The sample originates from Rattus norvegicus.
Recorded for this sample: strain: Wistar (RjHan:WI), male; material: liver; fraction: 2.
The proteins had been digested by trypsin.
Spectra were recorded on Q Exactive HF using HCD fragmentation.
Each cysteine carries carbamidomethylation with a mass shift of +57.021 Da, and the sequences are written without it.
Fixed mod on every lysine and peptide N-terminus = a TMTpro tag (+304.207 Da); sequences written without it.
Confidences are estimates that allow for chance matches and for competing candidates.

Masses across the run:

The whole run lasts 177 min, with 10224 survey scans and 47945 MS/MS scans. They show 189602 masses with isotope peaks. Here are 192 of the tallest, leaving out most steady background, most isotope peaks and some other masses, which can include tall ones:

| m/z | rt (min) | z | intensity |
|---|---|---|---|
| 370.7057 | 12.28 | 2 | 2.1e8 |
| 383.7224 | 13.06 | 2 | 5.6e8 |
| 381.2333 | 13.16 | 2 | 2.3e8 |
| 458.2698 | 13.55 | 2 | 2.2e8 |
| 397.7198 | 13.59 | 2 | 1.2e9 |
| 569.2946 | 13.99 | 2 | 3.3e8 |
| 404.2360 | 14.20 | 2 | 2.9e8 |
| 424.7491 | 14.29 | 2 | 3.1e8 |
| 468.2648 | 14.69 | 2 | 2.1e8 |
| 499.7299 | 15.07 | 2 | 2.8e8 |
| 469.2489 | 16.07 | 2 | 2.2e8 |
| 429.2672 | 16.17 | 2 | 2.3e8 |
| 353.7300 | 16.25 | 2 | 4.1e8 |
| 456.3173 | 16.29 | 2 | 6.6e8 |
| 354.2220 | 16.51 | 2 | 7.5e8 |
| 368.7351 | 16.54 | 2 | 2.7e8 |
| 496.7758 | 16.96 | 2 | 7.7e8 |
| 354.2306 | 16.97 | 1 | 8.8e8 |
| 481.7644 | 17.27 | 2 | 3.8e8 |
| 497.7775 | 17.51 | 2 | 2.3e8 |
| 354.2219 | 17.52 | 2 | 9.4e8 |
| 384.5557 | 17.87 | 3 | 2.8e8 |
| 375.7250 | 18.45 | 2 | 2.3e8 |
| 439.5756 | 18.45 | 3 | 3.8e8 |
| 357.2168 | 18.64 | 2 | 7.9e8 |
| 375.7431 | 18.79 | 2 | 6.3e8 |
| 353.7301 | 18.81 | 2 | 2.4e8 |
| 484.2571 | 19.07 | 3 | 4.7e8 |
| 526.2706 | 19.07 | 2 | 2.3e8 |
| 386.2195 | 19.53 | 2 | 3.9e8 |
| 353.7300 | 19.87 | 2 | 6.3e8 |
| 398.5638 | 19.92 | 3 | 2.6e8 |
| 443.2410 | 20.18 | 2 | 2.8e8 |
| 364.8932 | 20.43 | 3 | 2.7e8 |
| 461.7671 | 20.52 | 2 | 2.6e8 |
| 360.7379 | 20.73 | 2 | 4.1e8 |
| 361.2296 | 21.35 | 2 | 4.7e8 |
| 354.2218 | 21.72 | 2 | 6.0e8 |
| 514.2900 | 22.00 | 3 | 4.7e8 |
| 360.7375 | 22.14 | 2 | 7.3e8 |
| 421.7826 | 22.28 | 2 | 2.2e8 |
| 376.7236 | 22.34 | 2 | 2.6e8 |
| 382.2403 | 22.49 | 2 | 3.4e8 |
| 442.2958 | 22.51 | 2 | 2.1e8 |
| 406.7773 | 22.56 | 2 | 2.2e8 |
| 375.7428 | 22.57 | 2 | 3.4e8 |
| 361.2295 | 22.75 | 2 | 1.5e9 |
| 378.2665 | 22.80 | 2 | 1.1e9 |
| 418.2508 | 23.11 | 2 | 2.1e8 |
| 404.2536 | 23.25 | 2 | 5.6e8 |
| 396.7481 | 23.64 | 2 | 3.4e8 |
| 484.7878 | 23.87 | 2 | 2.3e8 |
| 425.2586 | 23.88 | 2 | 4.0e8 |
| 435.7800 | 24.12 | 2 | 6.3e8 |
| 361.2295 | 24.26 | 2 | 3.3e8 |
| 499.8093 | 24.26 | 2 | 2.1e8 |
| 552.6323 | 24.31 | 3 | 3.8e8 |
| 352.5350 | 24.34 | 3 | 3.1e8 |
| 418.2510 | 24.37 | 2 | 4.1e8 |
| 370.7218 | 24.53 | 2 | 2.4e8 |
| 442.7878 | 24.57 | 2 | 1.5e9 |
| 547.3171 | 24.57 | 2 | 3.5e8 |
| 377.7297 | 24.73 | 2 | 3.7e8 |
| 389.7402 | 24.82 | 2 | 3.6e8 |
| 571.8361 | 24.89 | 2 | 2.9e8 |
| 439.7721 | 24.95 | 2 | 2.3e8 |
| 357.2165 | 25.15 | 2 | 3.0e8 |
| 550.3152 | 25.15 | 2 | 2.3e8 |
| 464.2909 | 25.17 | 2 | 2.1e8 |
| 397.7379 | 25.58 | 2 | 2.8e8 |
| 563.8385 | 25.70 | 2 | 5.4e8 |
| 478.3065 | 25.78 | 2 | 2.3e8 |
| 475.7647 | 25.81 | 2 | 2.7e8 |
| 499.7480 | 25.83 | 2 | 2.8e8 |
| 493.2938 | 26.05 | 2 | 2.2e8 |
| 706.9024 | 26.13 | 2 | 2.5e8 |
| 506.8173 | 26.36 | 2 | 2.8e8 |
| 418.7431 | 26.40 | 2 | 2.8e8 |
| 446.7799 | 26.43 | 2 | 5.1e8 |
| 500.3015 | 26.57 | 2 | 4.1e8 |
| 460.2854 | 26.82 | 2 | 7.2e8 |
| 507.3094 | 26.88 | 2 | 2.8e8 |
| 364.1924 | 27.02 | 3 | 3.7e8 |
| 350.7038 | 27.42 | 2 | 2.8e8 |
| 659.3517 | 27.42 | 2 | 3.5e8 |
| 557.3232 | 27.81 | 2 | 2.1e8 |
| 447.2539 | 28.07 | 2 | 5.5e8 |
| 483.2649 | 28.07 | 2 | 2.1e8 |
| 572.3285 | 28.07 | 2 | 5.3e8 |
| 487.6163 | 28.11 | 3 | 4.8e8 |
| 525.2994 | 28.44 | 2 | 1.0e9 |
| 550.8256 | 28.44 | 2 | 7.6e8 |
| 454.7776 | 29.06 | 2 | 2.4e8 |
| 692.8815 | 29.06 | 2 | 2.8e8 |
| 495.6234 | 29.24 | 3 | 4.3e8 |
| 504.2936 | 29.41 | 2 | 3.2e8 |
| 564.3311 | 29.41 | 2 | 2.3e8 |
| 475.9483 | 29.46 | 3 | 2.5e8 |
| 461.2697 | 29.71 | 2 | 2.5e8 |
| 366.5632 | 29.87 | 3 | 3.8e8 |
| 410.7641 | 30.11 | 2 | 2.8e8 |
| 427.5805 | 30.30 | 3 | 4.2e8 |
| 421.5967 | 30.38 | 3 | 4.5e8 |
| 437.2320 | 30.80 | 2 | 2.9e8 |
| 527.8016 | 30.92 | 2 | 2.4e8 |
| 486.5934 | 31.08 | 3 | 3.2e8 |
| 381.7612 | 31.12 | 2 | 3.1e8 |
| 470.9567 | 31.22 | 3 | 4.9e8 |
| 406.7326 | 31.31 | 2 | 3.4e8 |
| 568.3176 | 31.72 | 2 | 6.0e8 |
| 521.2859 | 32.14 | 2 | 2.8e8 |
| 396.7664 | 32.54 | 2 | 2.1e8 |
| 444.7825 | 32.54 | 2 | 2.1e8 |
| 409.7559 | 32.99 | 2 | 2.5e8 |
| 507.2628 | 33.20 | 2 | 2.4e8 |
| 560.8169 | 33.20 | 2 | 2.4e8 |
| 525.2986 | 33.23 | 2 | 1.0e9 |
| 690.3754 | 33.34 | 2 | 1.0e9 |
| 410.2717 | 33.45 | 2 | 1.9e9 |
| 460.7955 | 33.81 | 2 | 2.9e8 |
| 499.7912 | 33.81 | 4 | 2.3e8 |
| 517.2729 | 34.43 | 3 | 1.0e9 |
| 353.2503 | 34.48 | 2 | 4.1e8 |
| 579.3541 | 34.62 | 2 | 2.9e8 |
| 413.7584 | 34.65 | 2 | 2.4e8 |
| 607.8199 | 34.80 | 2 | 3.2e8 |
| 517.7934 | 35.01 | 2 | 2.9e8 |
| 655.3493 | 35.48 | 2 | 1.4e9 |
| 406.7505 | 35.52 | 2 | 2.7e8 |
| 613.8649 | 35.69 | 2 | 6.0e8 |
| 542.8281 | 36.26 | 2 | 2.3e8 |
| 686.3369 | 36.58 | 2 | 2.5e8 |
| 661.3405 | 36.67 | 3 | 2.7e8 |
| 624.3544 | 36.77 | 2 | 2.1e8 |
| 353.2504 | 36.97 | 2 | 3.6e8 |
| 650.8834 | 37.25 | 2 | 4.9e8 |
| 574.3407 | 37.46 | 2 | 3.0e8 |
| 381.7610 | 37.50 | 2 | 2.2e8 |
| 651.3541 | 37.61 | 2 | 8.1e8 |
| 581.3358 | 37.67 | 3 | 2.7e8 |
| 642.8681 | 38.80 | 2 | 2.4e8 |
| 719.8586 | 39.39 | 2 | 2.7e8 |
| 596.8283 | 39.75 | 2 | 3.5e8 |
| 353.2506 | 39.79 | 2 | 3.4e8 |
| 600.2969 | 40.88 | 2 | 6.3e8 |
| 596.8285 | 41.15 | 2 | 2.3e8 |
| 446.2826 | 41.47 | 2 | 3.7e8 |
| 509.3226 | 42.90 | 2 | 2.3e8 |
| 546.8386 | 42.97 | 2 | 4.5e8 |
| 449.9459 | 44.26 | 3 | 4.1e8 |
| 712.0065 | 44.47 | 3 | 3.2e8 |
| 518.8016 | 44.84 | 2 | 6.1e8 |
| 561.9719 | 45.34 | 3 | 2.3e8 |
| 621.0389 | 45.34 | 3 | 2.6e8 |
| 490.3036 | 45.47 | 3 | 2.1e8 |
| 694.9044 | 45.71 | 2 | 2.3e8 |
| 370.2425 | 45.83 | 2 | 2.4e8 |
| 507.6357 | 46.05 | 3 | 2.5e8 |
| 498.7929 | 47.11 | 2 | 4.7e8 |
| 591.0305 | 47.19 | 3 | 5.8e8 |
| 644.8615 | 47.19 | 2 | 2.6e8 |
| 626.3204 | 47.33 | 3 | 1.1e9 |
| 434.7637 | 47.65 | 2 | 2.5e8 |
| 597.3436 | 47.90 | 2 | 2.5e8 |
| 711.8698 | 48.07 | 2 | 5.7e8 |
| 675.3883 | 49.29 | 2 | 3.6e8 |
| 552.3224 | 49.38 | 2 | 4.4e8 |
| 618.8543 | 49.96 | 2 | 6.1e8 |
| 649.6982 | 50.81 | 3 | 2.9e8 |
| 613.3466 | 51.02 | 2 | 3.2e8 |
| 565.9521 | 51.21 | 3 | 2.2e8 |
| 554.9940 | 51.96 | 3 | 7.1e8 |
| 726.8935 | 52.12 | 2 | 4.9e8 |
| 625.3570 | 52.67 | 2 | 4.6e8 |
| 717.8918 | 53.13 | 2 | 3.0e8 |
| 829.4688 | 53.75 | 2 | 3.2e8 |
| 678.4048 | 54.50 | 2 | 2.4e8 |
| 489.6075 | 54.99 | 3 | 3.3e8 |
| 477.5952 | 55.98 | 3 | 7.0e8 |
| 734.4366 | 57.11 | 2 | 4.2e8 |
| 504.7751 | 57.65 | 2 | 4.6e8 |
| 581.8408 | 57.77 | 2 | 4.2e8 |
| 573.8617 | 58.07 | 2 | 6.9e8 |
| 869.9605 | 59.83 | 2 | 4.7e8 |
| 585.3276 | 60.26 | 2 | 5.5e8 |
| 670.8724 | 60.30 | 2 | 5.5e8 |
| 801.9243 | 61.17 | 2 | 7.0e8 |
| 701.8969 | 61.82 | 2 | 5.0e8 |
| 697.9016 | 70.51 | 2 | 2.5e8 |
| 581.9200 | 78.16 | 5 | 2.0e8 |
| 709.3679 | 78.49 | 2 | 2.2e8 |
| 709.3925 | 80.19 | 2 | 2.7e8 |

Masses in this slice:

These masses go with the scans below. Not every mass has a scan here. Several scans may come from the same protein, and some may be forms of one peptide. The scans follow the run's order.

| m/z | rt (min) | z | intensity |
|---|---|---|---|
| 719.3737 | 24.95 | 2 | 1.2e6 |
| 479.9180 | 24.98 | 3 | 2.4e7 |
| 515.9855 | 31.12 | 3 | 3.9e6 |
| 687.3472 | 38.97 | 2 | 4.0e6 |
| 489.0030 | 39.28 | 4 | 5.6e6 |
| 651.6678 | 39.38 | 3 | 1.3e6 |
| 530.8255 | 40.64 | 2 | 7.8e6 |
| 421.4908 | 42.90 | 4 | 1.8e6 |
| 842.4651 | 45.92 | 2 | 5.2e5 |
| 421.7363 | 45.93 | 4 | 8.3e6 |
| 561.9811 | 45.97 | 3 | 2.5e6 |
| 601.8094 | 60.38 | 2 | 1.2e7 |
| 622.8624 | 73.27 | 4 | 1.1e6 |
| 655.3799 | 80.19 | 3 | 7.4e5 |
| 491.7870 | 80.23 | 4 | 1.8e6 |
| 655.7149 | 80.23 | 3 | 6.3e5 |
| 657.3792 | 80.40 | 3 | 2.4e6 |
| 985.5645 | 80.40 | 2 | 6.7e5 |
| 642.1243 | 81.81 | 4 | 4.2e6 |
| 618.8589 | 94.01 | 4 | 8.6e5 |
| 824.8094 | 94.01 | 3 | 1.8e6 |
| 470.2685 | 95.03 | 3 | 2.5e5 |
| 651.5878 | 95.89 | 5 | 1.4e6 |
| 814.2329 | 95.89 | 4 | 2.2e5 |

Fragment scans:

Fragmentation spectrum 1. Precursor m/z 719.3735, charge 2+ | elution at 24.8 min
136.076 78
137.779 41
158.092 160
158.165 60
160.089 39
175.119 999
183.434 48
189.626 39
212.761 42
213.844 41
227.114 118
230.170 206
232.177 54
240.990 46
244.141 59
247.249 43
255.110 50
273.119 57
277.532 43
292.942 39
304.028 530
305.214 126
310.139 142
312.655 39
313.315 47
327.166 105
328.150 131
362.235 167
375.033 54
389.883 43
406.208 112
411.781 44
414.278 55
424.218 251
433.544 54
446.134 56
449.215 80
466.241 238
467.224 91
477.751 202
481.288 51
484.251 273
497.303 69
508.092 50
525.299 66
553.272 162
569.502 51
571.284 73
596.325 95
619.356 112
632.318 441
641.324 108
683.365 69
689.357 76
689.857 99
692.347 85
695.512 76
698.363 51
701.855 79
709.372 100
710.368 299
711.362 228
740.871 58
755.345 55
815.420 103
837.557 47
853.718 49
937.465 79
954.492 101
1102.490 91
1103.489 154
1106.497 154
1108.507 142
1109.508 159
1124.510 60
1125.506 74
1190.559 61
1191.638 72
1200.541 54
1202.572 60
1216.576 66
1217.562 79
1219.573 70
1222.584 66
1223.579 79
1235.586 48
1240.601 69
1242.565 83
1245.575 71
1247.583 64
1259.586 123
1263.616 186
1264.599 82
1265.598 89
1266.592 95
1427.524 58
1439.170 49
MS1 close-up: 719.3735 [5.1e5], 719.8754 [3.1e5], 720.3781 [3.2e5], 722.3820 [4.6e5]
Fragment annotation:
175.119  y1 +R
484.251  y4 +PPD
362.235  b1 +G
525.299  b2 +Y
711.362  b4 +GE
954.492  b6 +SR
477.751  b6²⁺
632.318  b9²⁺ +PPD
158.092  y1-NH3
273.119  y2-NH3
466.241  y4-H2O
467.224  y4-NH3
709.372  y6-H2O
937.465  b6-NH3
497.303  a2
683.365  a4
710.368  precursor-H2O²⁺
310.139  internal PPD
136.076  immonium Y
305.214  whole tag
Best candidate: GYGESRPPDR
ID confidence: good, 95%
Other candidates: none
Protein: Biphenyl hydrolase-like (Serine hydrolase) (Bphl, Q3B8N9)

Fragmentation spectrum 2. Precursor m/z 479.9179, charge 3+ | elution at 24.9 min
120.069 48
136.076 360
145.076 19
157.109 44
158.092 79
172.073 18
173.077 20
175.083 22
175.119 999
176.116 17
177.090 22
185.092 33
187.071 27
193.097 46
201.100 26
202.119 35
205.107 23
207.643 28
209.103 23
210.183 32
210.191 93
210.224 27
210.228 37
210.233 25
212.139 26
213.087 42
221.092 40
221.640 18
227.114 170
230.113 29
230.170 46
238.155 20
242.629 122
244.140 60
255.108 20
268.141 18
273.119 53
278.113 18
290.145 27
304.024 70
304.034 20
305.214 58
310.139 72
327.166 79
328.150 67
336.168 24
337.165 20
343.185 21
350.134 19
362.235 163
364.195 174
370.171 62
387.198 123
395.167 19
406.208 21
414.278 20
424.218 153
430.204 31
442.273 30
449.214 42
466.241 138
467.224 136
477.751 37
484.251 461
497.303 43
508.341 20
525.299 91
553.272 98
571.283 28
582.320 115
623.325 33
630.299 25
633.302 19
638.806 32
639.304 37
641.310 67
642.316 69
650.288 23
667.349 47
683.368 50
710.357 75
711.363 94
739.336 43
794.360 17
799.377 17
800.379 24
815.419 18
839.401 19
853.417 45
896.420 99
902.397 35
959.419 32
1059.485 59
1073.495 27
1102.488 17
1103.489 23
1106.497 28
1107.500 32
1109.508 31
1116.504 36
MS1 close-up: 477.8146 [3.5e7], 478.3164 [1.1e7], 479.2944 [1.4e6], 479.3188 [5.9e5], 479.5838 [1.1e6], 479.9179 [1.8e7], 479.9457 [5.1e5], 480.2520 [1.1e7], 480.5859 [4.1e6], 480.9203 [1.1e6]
Same neutral mass as scan 1, at another charge and at about the same time. Recurring here: scan 1's b1, b2, b4, b6²⁺, y1 and y4.
Fragment annotation:
175.119  y1 +R
290.145  y2 +D
387.198  y3 +P
484.251  y4 +P
242.629  y4²⁺
364.195  y6²⁺ +SR
362.235  b1 +G
525.299  b2 +Y
582.320  b3 +G
711.363  b4 +E
477.751  b6²⁺ +SR
157.109  y1-H2O
158.092  y1-NH3
273.119  y2-NH3
370.171  y3-NH3
466.241  y4-H2O
467.224  y4-NH3
623.325  y5-NH3
710.357  y6-NH3
839.401  y7-NH3
896.420  y8-NH3
1059.485  y9-NH3
497.303  a2
683.368  a4
185.092  internal PD-CO
187.071  internal GE
193.097  internal YG-CO
213.087  internal PD
221.092  internal YG
244.140  internal SR
310.139  internal PPD
350.134  internal YGE
430.204  internal GESR
136.076  immonium Y
305.214  whole tag
Best candidate: GYGESRPPDR
ID confidence: firm, 99%
Other candidates: none
Protein: Biphenyl hydrolase-like (Serine hydrolase) (Bphl, Q3B8N9)

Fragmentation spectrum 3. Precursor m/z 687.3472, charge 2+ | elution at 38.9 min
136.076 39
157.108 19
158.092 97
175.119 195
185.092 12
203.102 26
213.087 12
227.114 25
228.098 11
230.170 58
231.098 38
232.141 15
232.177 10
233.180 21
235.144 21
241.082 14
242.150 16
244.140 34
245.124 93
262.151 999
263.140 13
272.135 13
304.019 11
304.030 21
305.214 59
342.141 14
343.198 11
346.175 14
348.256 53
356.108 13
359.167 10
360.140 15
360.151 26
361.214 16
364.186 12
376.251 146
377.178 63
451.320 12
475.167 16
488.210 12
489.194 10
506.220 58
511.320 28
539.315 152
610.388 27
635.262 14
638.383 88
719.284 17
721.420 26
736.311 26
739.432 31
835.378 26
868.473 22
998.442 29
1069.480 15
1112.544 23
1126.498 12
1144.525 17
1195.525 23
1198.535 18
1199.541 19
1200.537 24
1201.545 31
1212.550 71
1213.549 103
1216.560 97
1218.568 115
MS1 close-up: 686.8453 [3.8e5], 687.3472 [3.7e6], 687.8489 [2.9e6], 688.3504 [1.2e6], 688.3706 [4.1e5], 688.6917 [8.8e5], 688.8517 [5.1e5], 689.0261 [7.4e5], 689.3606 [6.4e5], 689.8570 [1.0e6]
Fragment annotation:
175.119  y1 +R
262.151  y2 +S
377.178  y3 +D
506.220  y4 +E
635.262  y5 +E
736.311  y6 +T
835.378  y7 +V
998.442  y8 +Y
376.251  b1 +A
539.315  b2 +Y
638.383  b3 +V
739.432  b4 +T
868.473  b5 +E
1112.544  b7 +ED
157.108  y1-H2O
158.092  y1-NH3
244.140  y2-H2O
245.124  y2-NH3
359.167  y3-H2O
360.151  y3-NH3
488.210  y4-H2O
489.194  y4-NH3
719.284  y6-NH3
721.420  b4-H2O
348.256  a1
511.320  a2
610.388  a3
203.102  internal TE-CO
213.087  internal TE-H2O
231.098  internal TE
235.144  internal YV-CO
263.140  internal YV
346.175  internal YVT-H2O
360.140  internal TEE
364.186  internal YVT
475.167  internal TEED
136.076  immonium Y
305.214  whole tag
Best candidate: AYVTEEDSR
ID confidence: firm, 99%
Other candidates: none
Protein: Biphenyl hydrolase-like (Serine hydrolase) (Bphl, Q3B8N9)

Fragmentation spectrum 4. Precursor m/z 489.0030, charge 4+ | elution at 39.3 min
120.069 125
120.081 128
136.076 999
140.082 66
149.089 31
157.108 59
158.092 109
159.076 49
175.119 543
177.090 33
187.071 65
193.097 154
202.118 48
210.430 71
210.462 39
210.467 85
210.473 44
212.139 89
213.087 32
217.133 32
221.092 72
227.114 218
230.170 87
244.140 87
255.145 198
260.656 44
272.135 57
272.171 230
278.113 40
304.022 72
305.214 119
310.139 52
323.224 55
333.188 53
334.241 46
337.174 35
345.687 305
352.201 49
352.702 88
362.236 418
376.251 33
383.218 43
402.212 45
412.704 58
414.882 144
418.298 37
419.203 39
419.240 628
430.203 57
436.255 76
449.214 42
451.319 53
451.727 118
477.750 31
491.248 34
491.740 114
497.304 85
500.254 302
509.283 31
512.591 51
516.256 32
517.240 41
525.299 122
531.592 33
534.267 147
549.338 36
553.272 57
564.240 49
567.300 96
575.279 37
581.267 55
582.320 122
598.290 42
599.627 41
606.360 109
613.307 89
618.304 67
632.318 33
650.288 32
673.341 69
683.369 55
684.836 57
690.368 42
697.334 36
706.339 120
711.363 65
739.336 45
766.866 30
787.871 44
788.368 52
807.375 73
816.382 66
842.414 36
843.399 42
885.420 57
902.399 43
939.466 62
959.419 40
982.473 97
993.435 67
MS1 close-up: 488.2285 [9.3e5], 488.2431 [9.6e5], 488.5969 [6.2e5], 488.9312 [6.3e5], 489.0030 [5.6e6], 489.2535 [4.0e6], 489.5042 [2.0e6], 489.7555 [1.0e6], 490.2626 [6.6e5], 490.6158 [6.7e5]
Against scan 1, this peptide measures about 515.25 Da heavier. Recurring here: that scan's b1, b2, b4, b6²⁺, b9²⁺ and y1.
Fragment annotation:
175.119  y1 +R
272.171  y2 +P
419.240  y3 +F
534.267  y4 +D
690.368  y5 +R
345.687  y5²⁺
451.727  y7²⁺ +PD
500.254  y8²⁺ +P
414.882  y10³⁺ +SR
362.236  b1 +G
525.299  b2 +Y
582.320  b3 +G
711.363  b4 +E
477.750  b6²⁺ +SR
632.318  b9²⁺ +PPD
157.108  y1-H2O
158.092  y1-NH3
255.145  y2-NH3
402.212  y3-NH3
516.256  y4-H2O
517.240  y4-NH3
673.341  y5-NH3
337.174  y5-NH3²⁺
788.368  y6-NH3
885.420  y7-NH3
982.473  y8-NH3
491.248  y8-H2O²⁺
491.740  y8-NH3²⁺
613.307  y10-NH3²⁺
706.339  y12-NH3²⁺
787.871  y13-NH3²⁺
334.241  a1
497.304  a2
683.369  a4
159.076  internal GE-CO
187.071  internal GE
193.097  internal YG-CO
213.087  internal PD
221.092  internal YG
244.140  internal SR
272.135  internal DR
310.139  internal PPD
419.203  internal RDF
430.203  internal GESR
581.267  internal PPDRD
120.081  immonium F
136.076  immonium Y
305.214  whole tag
Best candidate: GYGESRPPDRDFPR
ID confidence: firm, 99%
Other candidates: none
Protein: Biphenyl hydrolase-like (Serine hydrolase) (Bphl, Q3B8N9)

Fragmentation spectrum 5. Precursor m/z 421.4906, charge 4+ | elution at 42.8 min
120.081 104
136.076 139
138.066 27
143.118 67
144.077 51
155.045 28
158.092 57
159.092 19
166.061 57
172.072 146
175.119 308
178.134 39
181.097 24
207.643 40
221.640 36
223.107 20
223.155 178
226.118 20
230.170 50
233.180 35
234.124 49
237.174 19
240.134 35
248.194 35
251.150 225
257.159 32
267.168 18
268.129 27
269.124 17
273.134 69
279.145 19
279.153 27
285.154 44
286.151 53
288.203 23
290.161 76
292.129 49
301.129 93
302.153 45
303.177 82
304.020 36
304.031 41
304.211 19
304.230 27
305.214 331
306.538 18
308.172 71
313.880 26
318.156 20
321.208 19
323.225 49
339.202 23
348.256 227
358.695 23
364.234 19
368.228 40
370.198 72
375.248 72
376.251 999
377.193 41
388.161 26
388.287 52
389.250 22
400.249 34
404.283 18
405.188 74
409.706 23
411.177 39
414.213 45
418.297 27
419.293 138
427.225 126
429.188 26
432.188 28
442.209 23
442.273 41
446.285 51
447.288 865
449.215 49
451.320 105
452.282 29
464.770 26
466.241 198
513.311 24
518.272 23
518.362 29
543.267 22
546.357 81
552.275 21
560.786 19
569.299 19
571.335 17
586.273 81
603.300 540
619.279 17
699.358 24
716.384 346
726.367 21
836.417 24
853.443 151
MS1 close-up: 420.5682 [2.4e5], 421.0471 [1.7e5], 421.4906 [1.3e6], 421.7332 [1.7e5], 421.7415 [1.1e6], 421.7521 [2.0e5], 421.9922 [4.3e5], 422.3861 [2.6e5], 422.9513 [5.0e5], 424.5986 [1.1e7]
Fragment annotation:
175.119  y1 +R
303.177  y2 +Q
466.241  y3 +Y
603.300  y4 +H
302.153  y4²⁺
716.384  y5 +L
358.695  y5²⁺
853.443  y6 +H
427.225  y6²⁺
285.154  y6³⁺
569.299  y9²⁺ +NGI
376.251  b1 +A
447.288  b2 +A
546.357  b3 +V
158.092  y1-NH3
286.151  y2-NH3
449.215  y3-NH3
586.273  y4-NH3
699.358  y5-NH3
836.417  y6-NH3
560.786  y9-NH3²⁺
348.256  a1
419.293  a2
518.362  a3
144.077  internal NG-CO
172.072  internal NG
223.155  internal IH-CO
251.150  internal IH
273.134  internal HY-CO
292.129  internal YQ
301.129  internal HY
308.172  internal GIH
364.234  internal IHL
414.213  internal LHY
429.188  internal HYQ
136.076  immonium Y
305.214  whole tag
Best candidate: AAVNGIHLHYQR
ID confidence: firm, 99%
Other candidates: none
Protein: Biphenyl hydrolase-like (Serine hydrolase) (Bphl, Q3B8N9)

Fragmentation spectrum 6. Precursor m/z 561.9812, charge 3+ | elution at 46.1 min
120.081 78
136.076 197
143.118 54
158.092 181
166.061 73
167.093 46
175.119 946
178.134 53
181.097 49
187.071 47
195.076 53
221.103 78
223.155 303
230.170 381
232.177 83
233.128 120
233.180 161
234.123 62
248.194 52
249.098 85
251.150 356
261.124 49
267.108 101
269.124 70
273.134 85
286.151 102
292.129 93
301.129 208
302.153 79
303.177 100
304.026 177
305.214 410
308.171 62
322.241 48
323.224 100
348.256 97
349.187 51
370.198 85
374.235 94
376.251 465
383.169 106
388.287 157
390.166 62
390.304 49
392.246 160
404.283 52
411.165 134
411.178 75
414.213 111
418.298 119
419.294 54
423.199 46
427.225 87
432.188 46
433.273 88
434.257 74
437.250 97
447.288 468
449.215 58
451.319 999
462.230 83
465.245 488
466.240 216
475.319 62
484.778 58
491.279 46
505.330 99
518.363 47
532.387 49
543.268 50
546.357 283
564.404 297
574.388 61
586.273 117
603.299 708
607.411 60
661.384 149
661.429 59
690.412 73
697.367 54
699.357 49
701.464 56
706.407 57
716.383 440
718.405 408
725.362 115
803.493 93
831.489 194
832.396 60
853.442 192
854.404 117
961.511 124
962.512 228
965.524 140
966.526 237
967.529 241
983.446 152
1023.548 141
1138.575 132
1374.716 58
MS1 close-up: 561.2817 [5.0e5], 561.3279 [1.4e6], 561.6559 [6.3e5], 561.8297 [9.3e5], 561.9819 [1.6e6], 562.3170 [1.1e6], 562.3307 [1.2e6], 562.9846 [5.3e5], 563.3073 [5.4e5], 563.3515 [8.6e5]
Against scan 5, this peptide measures about 0.99 Da heavier. The peaks in common include scan 5's y1, y2, y3, y4, y4²⁺, y5, y6 and y6²⁺.
Fragment annotation:
175.119  y1 +R
303.177  y2 +Q
466.240  y3 +Y
603.299  y4 +H
302.153  y4²⁺
716.383  y5 +L
853.442  y6 +H
427.225  y6²⁺
966.526  y7 +I
1023.548  y8 +G
1138.575  y9 +N[Deamidated]
376.251  b1 +A
447.288  b2 +A
546.357  b3 +V
661.384  b4 +N[Deamidated]
718.405  b5 +G
831.489  b6 +I
484.778  b7²⁺ +H
158.092  y1-NH3
286.151  y2-NH3
449.215  y3-NH3
586.273  y4-NH3
699.357  y5-NH3
348.256  a1
419.294  a2
518.363  a3
690.412  a5
803.493  a6
223.155  internal IH-CO
251.150  internal IH
273.134  internal HY-CO
292.129  internal YQ
301.129  internal HY
308.171  internal GIH
414.213  internal LHY
423.199  internal N[Deamidated]GIH
136.076  immonium Y
305.214  whole tag
967.529  y7 13C
Best candidate: AAVN[Deamidated]GIHLHYQR
ID confidence: firm, 99%
Other candidates: none
Protein: Biphenyl hydrolase-like (Serine hydrolase) (Bphl, Q3B8N9)

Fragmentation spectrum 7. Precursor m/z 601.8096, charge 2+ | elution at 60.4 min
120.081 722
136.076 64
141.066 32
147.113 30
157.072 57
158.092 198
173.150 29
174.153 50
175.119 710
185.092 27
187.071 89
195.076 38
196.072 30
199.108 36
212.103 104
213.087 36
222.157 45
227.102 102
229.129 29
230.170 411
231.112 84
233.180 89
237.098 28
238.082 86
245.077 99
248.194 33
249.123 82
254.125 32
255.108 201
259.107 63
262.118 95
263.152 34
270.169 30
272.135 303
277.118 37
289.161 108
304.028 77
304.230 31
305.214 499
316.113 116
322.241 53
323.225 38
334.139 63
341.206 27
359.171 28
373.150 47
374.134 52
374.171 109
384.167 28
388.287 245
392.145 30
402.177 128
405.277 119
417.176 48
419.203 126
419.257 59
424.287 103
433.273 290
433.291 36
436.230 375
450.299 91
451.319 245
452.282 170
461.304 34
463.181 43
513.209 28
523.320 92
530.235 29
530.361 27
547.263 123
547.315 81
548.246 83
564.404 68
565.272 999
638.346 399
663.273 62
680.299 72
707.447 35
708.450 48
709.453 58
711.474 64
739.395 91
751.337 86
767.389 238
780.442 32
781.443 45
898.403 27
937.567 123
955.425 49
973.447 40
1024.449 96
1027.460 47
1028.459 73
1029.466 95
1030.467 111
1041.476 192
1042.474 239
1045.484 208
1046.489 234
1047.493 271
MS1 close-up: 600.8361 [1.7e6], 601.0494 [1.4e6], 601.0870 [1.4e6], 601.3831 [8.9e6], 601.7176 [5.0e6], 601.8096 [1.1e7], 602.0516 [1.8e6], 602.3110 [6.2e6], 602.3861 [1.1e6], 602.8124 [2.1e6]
Fragment annotation:
175.119  y1 +R
289.161  y2 +N
436.230  y3 +F
565.272  y4 +E
680.299  y5 +D
751.337  y6 +A
452.282  b1 +F
523.320  b2 +A
638.346  b3 +D
767.389  b4 +E
158.092  y1-NH3
272.135  y2-NH3
419.203  y3-NH3
547.263  y4-H2O
548.246  y4-NH3
663.273  y5-NH3
424.287  a1
739.395  a4
187.071  internal AD
245.077  internal DE
249.123  internal EF-CO
259.107  internal EF-H2O
262.118  internal FN
277.118  internal EF
316.113  internal ADE
374.134  internal DEF-H2O
392.145  internal DEF
463.181  internal ADEF
120.081  immonium F
305.214  whole tag
Best candidate: FADEFNR
ID confidence: firm, 99%
Other candidates: none
Protein: Biphenyl hydrolase-like (Serine hydrolase) (Bphl, Q3B8N9)

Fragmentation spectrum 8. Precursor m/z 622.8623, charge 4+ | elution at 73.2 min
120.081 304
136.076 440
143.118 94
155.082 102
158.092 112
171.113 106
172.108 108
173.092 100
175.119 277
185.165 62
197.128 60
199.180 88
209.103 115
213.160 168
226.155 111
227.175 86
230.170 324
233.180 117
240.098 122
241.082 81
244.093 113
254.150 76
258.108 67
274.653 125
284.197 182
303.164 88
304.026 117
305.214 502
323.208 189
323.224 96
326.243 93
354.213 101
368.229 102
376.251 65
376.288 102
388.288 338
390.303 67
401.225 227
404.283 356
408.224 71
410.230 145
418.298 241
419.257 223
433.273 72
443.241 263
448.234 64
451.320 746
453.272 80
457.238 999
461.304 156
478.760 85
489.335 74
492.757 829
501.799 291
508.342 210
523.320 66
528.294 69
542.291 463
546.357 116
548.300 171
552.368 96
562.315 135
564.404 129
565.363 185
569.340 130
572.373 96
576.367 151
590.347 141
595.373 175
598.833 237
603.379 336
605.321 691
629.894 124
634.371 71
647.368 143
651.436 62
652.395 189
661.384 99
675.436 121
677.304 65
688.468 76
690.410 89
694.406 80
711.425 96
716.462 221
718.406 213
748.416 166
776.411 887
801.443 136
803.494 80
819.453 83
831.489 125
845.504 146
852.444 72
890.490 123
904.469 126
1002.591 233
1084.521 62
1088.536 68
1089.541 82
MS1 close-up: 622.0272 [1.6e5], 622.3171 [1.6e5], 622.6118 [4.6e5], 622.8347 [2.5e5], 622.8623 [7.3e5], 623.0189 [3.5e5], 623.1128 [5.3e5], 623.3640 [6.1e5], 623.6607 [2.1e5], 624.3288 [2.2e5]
Fragment annotation:
451.320  y1 +K
508.342  y2 +G
595.373  y3 +S
652.395  y4 +G
404.283  b1 +V
461.304  b2 +G
590.347  b3 +E
647.368  b4 +G
776.411  b5 +E
457.238  b6²⁺ +H
492.757  b7²⁺ +A
542.291  b8²⁺ +V
598.833  b9²⁺ +L
1002.591  y8-CH4SO
448.234  b6-H2O²⁺
376.288  a1
748.416  a5
244.093  internal GEG
284.197  internal AVL
326.243  internal VLL
305.214  whole tag
Best candidate: VGEGEHAVLLLPGM[Oxidation]LGSGK
ID confidence: good, 90%
Other candidates: none
Protein: Biphenyl hydrolase-like (Serine hydrolase) (Bphl, Q3B8N9)

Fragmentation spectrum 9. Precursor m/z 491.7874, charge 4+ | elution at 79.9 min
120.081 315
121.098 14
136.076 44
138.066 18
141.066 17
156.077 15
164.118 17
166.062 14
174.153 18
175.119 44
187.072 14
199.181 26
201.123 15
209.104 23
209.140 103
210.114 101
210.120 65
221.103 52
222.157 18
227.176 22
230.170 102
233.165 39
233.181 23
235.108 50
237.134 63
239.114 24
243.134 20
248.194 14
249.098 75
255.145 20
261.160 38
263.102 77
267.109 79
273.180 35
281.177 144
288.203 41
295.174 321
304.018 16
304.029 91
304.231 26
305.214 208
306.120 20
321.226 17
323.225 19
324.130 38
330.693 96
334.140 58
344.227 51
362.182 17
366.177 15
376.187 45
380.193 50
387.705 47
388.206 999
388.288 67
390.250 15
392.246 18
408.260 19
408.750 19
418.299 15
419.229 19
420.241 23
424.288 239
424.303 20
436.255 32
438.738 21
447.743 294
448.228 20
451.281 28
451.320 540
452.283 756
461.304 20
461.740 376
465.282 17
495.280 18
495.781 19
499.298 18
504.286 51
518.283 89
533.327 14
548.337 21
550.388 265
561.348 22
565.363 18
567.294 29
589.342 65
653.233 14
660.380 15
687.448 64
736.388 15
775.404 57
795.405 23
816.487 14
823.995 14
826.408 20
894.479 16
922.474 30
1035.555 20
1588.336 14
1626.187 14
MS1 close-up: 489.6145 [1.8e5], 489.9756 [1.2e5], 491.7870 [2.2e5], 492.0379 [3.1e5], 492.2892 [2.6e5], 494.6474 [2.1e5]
Fragment annotation:
451.320  y1 +K
550.388  y2 +V
687.448  y3 +H
344.227  y3²⁺
816.487  y4 +E
408.750  y4²⁺
452.283  b1 +F
589.342  b2 +H
295.174  b2²⁺
660.380  b3 +A
330.693  b3²⁺
775.404  b4 +D
388.206  b4²⁺
922.474  b5 +F
461.740  b5²⁺
1035.555  b6 +L
518.283  b6²⁺
424.288  a1
561.348  a2
894.479  a5
187.072  internal AD
199.181  internal LL-CO
209.104  internal HA
209.140  internal HV-CO
227.176  internal LL
233.165  internal FL-CO
235.108  internal DF-CO
237.134  internal HV
239.114  internal EH-CO
243.134  internal LE
249.098  internal EH-H2O
261.160  internal FL
263.102  internal DF
267.109  internal EH
324.130  internal HAD
334.140  internal ADF
362.182  internal LEH-H2O
366.177  internal EHV
376.187  internal DFL
380.193  internal LEH
120.081  immonium F
305.214  whole tag
Best candidate: FHADFLLEHVK
ID confidence: firm, 99%
Other candidates: none
Protein: Biphenyl hydrolase-like (Serine hydrolase) (Bphl, Q3B8N9)

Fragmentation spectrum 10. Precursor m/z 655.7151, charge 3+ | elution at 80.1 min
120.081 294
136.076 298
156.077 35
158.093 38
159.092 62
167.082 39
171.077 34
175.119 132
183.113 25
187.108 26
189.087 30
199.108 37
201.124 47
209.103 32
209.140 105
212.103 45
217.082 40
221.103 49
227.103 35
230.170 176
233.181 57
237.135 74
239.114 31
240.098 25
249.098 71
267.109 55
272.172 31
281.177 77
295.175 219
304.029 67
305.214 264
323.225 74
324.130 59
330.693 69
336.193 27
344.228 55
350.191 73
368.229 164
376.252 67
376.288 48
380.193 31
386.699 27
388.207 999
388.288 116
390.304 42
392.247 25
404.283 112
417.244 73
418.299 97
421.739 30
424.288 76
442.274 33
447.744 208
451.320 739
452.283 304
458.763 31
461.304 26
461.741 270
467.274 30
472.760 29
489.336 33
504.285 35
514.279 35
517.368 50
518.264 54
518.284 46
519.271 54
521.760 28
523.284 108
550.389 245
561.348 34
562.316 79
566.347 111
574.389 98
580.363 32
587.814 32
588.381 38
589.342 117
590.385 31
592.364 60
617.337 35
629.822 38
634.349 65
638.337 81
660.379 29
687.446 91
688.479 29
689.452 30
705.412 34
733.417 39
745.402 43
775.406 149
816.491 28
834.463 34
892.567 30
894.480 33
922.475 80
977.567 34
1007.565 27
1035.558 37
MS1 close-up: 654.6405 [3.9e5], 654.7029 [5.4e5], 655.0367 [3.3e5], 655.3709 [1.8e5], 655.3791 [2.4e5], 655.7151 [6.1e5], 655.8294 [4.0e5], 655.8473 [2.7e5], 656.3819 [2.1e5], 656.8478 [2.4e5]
Fragment annotation:
451.320  y1 +K
550.389  y2 +V
687.446  y3 +H
344.228  y3²⁺
816.491  y4 +E
452.283  b1 +F
589.342  b2 +H
295.175  b2²⁺
660.379  b3 +A
330.693  b3²⁺
775.406  b4 +D
388.207  b4²⁺
922.475  b5 +F
461.741  b5²⁺
1035.558  b6 +L
518.284  b6²⁺
424.288  a1
561.348  a2
894.480  a5
1007.565  a6
209.103  internal HA
209.140  internal HV-CO
237.135  internal HV
239.114  internal EH-CO
249.098  internal EH-H2O
267.109  internal EH
324.130  internal HAD
380.193  internal LEH
120.081  immonium F
305.214  whole tag
Best candidate: FHADFLLEHVK at M+1
ID confidence: firm, 99%
Other candidates: none
Protein: Biphenyl hydrolase-like (Serine hydrolase) (Bphl, Q3B8N9)

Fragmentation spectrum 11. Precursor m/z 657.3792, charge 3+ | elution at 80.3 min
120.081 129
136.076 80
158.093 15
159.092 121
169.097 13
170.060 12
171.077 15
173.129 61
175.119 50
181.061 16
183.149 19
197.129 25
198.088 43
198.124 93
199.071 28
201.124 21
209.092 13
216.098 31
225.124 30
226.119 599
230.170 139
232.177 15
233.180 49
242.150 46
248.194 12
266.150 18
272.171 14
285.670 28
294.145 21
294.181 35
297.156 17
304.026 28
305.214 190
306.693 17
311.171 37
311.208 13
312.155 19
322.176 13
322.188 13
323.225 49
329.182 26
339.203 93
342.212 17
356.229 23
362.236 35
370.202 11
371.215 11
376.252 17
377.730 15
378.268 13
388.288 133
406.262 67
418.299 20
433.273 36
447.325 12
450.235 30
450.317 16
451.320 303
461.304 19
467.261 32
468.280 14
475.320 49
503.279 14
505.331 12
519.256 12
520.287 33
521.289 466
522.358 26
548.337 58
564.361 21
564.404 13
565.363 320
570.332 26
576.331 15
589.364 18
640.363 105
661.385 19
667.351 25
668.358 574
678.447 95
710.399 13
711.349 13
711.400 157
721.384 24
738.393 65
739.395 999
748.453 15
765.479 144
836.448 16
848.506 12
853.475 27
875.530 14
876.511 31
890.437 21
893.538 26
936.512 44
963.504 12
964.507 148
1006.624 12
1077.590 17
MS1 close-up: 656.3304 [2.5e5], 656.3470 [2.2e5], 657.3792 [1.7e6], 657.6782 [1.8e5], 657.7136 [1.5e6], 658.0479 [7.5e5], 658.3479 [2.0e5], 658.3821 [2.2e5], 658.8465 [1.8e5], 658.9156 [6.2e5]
Fragment annotation:
451.320  y1 +K
565.363  y2 +N
678.447  y3 +L
765.479  y4 +S
893.538  y5 +Q
1006.624  y6 +L
406.262  b1 +T
521.289  b2 +D
668.358  b3 +F
739.395  b4 +A
836.448  b5 +P
964.507  b6 +Q
1077.590  b7 +L
548.337  y2-NH3
748.453  y4-NH3
875.530  y5-H2O
876.511  y5-NH3
503.279  b2-H2O
721.384  b4-H2O
378.268  a1
640.363  a3
711.400  a4
936.512  a6
169.097  internal AP
173.129  internal SL-CO
198.088  internal QS-H2O
198.124  internal PQ-CO
201.124  internal SL
216.098  internal QS
226.119  internal PQ
242.150  internal QL
297.156  internal APQ
311.171  internal LQS-H2O
329.182  internal LQS
339.203  internal PQL
467.261  internal PQLQ
120.081  immonium F
305.214  whole tag
Best candidate: TDFAPQLQSLNK
ID confidence: firm, 99%
Other candidates: none
Protein: Biphenyl hydrolase-like (Serine hydrolase) (Bphl, Q3B8N9)

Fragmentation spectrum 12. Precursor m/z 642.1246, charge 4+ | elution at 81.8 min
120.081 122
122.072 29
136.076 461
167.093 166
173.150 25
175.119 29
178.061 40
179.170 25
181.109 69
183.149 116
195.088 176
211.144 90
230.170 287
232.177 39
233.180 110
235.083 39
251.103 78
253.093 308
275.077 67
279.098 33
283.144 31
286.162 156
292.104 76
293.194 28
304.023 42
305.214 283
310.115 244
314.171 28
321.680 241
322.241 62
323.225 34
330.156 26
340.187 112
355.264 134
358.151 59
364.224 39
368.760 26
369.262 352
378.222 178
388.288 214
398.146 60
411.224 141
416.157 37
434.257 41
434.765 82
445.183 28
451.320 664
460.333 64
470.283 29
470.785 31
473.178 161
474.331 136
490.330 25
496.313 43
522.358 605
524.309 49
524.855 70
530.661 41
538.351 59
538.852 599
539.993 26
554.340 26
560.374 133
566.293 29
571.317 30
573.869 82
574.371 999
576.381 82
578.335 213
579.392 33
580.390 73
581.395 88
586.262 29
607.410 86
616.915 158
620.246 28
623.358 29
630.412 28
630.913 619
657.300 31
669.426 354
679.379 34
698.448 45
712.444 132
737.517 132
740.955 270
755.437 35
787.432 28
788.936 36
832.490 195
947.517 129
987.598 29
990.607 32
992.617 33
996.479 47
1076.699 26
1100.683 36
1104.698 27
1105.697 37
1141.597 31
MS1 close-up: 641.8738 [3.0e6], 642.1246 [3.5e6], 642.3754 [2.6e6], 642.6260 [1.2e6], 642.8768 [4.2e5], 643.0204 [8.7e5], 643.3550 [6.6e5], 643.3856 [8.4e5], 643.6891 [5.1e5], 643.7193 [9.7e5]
Fragment annotation:
451.320  y1 +K
522.358  y2 +A
669.426  y3 +F
832.490  y4 +Y
947.517  y5 +D
1141.597  y7 +GH
737.517  b1 +K
369.262  b1²⁺
474.331  b3²⁺ +PL
1076.699  b4 +E
538.852  b4²⁺
574.371  b5²⁺ +A
630.913  b6²⁺ +L
712.444  b7²⁺ +Y
740.955  b8²⁺ +G
539.993  b9³⁺ +H
578.335  b10³⁺ +D
167.093  internal GH-CO
183.149  internal PL-CO
195.088  internal GH
211.144  internal PL
251.103  internal DY-CO
253.093  internal HD
279.098  internal DY
310.115  internal GHD
314.171  internal LEA
340.187  internal PLE
358.151  internal YGH
411.224  internal PLEA
416.157  internal HDY
473.178  internal YGHD
524.309  internal PLEAL
120.081  immonium F
136.076  immonium Y
305.214  whole tag
Best candidate: KPLEALYGHDYFAK at M+1
ID confidence: firm, 99%
Other candidates: none
Protein: Biphenyl hydrolase-like (Serine hydrolase) (Bphl, Q3B8N9)

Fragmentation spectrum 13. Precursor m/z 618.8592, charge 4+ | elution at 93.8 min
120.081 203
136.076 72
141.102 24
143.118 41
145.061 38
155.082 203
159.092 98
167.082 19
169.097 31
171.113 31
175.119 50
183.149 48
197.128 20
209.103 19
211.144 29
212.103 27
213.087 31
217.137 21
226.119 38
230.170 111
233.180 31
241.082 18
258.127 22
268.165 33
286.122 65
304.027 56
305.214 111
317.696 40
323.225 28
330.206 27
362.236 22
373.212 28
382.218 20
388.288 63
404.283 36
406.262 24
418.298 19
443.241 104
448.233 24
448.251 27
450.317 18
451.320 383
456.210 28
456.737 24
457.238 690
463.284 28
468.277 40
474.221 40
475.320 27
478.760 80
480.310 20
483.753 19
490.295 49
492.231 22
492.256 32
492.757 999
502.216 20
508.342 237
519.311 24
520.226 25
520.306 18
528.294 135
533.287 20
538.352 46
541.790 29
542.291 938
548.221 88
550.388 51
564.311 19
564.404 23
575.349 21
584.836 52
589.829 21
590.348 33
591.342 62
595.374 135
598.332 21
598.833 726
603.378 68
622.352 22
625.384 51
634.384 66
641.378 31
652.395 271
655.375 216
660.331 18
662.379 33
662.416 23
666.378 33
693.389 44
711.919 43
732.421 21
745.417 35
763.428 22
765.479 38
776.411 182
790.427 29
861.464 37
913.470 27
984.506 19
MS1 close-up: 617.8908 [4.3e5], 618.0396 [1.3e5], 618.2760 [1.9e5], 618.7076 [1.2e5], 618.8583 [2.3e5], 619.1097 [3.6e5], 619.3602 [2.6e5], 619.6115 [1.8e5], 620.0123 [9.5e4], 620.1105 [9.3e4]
Relative to scan 8, this peptide measures about 16.01 Da lighter. Shared peaks include scan 8's b6²⁺, b7²⁺, b8²⁺, b9²⁺, y1, y2, y3 and y4.
Fragment annotation:
451.320  y1 +K
508.342  y2 +G
595.374  y3 +S
652.395  y4 +G
765.479  y5 +L
404.283  b1 +V
590.348  b3 +GE
776.411  b5 +GE
913.470  b6 +H
457.238  b6²⁺
984.506  b7 +A
492.757  b7²⁺
542.291  b8²⁺ +V
598.833  b9²⁺ +L
655.375  b10²⁺ +L
711.919  b11²⁺ +L
634.384  y4-H2O
317.696  y4-H2O²⁺
448.233  b6-H2O²⁺
483.753  b7-H2O²⁺
533.287  b8-H2O²⁺
589.829  b9-H2O²⁺
143.118  internal AV-CO
145.061  internal GS
155.082  internal PG
171.113  internal AV
183.149  internal LP-CO
209.103  internal HA
211.144  internal LP
268.165  internal LPG
286.122  internal PGM
305.214  whole tag
Best candidate: VGEGEHAVLLLPGMLGSGK
ID confidence: firm, 99%
Other candidates: none
Protein: Biphenyl hydrolase-like (Serine hydrolase) (Bphl, Q3B8N9)

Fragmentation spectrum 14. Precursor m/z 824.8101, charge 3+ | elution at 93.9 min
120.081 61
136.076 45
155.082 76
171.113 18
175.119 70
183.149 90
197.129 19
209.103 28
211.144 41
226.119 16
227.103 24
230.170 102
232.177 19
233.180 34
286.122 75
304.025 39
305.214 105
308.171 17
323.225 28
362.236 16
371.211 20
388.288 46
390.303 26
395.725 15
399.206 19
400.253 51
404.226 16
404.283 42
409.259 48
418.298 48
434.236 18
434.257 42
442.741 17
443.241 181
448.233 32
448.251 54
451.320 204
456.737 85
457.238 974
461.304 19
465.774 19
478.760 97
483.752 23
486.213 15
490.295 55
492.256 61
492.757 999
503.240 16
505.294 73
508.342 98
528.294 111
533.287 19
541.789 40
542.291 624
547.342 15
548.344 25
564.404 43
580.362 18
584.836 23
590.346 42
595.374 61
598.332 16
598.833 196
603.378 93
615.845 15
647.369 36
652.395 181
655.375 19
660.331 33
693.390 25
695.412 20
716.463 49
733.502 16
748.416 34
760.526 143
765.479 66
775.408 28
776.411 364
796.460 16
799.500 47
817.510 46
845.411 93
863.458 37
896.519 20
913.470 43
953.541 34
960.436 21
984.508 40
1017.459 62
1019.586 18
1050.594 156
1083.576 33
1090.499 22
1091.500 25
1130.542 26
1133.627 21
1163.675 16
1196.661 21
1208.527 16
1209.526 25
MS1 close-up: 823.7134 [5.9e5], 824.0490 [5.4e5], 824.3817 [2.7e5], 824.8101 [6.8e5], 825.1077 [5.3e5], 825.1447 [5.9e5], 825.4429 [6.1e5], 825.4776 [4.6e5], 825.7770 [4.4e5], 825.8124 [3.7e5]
Same neutral mass as scan 13, in a different charge state and at about the same time. Shared peaks include that scan's b8²⁺, b9²⁺, b10²⁺, y1, y2, y3, y4 and y5.
Fragment annotation:
451.320  y1 +K
508.342  y2 +G
595.374  y3 +S
652.395  y4 +G
765.479  y5 +L
896.519  y6 +M
953.541  y7 +G
1050.594  y8 +P
1163.675  y9 +L
404.283  b1 +V
461.304  b2 +G
590.346  b3 +E
647.369  b4 +G
776.411  b5 +E
913.470  b6 +H
457.238  b6²⁺
984.508  b7 +A
492.757  b7²⁺
1083.576  b8 +V
542.291  b8²⁺
1196.661  b9 +L
598.833  b9²⁺
655.375  b10²⁺ +L
448.233  b6-H2O²⁺
483.752  b7-H2O²⁺
533.287  b8-H2O²⁺
748.416  a5
155.082  internal PG
171.113  internal AV
183.149  internal LP-CO
209.103  internal HA
211.144  internal LP
286.122  internal PGM
308.171  internal HAV
399.206  internal LPGM
305.214  whole tag
Best candidate: VGEGEHAVLLLPGMLGSGK
ID confidence: firm, 99%
Other candidates: none
Protein: Biphenyl hydrolase-like (Serine hydrolase) (Bphl, Q3B8N9)

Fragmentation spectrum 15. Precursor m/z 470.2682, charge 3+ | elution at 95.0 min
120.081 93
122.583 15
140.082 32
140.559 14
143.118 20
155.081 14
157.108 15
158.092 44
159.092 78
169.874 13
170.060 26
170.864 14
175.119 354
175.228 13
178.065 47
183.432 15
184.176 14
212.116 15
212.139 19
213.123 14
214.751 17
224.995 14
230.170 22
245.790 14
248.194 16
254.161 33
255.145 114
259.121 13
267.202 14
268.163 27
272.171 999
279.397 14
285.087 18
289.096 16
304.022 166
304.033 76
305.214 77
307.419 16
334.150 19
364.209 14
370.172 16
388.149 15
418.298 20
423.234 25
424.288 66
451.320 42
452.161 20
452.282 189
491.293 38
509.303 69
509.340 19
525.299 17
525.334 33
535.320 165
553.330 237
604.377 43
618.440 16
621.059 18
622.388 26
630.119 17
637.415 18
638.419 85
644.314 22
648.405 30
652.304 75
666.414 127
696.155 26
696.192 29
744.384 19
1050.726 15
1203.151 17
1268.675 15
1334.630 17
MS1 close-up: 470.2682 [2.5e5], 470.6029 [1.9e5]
Fragment annotation:
175.119  y1 +R
272.171  y2 +P
644.314  y5 +AWD
452.282  b1 +F
553.330  b2 +T
666.414  b3 +L
157.108  y1-H2O
158.092  y1-NH3
254.161  y2-H2O
255.145  y2-NH3
370.172  y3-NH3
535.320  b2-H2O
648.405  b3-H2O
424.288  a1
525.334  a2
638.419  a3
120.081  immonium F
159.092  immonium W
305.214  whole tag
Best candidate: FTLVAWDPR
ID confidence: firm, 98%
Other candidates: none
Protein: Biphenyl hydrolase-like (Serine hydrolase) (Bphl, Q3B8N9)

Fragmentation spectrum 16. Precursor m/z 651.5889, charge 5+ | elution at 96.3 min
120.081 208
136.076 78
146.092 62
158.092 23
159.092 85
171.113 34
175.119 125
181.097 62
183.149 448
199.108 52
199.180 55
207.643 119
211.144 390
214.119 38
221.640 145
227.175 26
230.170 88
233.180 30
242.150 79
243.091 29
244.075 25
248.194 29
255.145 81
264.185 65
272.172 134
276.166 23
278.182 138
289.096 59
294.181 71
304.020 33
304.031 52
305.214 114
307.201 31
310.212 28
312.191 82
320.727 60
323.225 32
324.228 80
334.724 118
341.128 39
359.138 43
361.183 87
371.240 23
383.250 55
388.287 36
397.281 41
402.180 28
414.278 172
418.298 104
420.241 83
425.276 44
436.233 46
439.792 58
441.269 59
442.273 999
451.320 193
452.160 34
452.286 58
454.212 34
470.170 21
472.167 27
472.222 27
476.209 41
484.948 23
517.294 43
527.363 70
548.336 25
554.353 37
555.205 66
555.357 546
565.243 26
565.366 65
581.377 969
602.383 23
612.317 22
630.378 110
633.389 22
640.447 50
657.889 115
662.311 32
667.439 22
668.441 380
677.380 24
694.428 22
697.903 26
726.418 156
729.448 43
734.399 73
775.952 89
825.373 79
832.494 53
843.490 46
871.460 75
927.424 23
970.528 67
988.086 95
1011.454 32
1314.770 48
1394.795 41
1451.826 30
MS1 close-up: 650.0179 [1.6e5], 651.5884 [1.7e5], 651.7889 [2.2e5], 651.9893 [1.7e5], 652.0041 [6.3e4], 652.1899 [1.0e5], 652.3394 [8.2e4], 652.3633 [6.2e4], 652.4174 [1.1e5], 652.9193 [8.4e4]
Fragment annotation:
175.119  y1 +R
272.172  y2 +P
371.240  y3 +V
581.377  y5 +PL
1314.770  y9
657.889  y9²⁺
1451.826  y10 +H
726.418  y10²⁺
775.952  y11²⁺ +V
832.494  y12²⁺ +I
988.086  y15²⁺ +PTL
442.273  b1 +H
221.640  b1²⁺
555.357  b2 +L
278.182  b2²⁺
668.441  b3 +L
334.724  b3²⁺
383.250  b4²⁺ +P
439.792  b5²⁺ +L
158.092  y1-NH3
255.145  y2-NH3
414.278  a1
527.363  a2
640.447  a3
171.113  internal PT-CO
181.097  internal PT-H2O
183.149  internal LP-CO
199.108  internal PT
199.180  internal LL-CO
211.144  internal LP
227.175  internal LL
242.150  internal IQ
289.096  internal QC
294.181  internal PTL-H2O
310.212  internal PLV
312.191  internal PTL
324.228  internal LLP
341.128  internal CPT-H2O
359.138  internal CPT
402.180  internal IQC
425.276  internal PTLI
452.286  internal PLIQ
472.222  internal CPTL
548.336  internal KD
612.317  internal PLIQC
677.380  internal EKD
734.399  internal GEKD
305.214  whole tag
Best candidate: HLLPLIQCPTLIVHGEKDPLVPR
ID confidence: firm, 99%
Other candidates: none
Protein: Biphenyl hydrolase-like (Serine hydrolase) (Bphl, Q3B8N9)

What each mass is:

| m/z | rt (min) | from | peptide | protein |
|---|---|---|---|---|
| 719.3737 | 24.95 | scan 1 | GYGESRPPDR | Bphl |
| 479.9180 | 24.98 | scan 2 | GYGESRPPDR | Bphl |
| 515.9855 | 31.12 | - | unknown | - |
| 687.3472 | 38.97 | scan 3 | AYVTEEDSR | Bphl |
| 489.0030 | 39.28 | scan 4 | GYGESRPPDRDFPR | Bphl |
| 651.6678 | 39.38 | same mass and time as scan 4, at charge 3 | GYGESRPPDRDFPR | Bphl |
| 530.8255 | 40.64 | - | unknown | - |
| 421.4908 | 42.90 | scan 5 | AAVNGIHLHYQR | Bphl |
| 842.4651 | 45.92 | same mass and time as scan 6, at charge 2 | AAVN[Deamidated]GIHLHYQR | Bphl |
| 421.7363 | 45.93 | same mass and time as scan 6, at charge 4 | AAVN[Deamidated]GIHLHYQR | Bphl |
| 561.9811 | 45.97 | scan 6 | AAVN[Deamidated]GIHLHYQR | Bphl |
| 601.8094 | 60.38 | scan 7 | FADEFNR | Bphl |
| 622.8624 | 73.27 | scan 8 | VGEGEHAVLLLPGM[Oxidation]LGSGK | Bphl |
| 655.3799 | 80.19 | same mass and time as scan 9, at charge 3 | FHADFLLEHVK | Bphl |
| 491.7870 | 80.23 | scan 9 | FHADFLLEHVK | Bphl |
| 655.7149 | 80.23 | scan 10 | FHADFLLEHVK at M+1 | Bphl |
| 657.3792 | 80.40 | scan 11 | TDFAPQLQSLNK | Bphl |
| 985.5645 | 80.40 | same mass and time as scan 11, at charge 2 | TDFAPQLQSLNK | Bphl |
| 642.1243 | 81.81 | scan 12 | KPLEALYGHDYFAK at M+1 | Bphl |
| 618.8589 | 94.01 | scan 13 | VGEGEHAVLLLPGMLGSGK | Bphl |
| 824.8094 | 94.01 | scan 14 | VGEGEHAVLLLPGMLGSGK | Bphl |
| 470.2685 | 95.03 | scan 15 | FTLVAWDPR | Bphl |
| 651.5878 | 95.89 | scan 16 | HLLPLIQCPTLIVHGEKDPLVPR | Bphl |
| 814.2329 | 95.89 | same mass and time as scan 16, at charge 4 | HLLPLIQCPTLIVHGEKDPLVPR | Bphl |

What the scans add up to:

- Scans 1, 2, 3, 4, 5, 6, 7, 8, 9, 10, 11, 12, 13, 14, 15 and 16: 11 peptides of Biphenyl hydrolase-like (Serine hydrolase) (Bphl, Q3B8N9). These scans cover residues 44-86, 89-111, 166-174, 191-204, 227-260 and 278-284 of its 291 residues.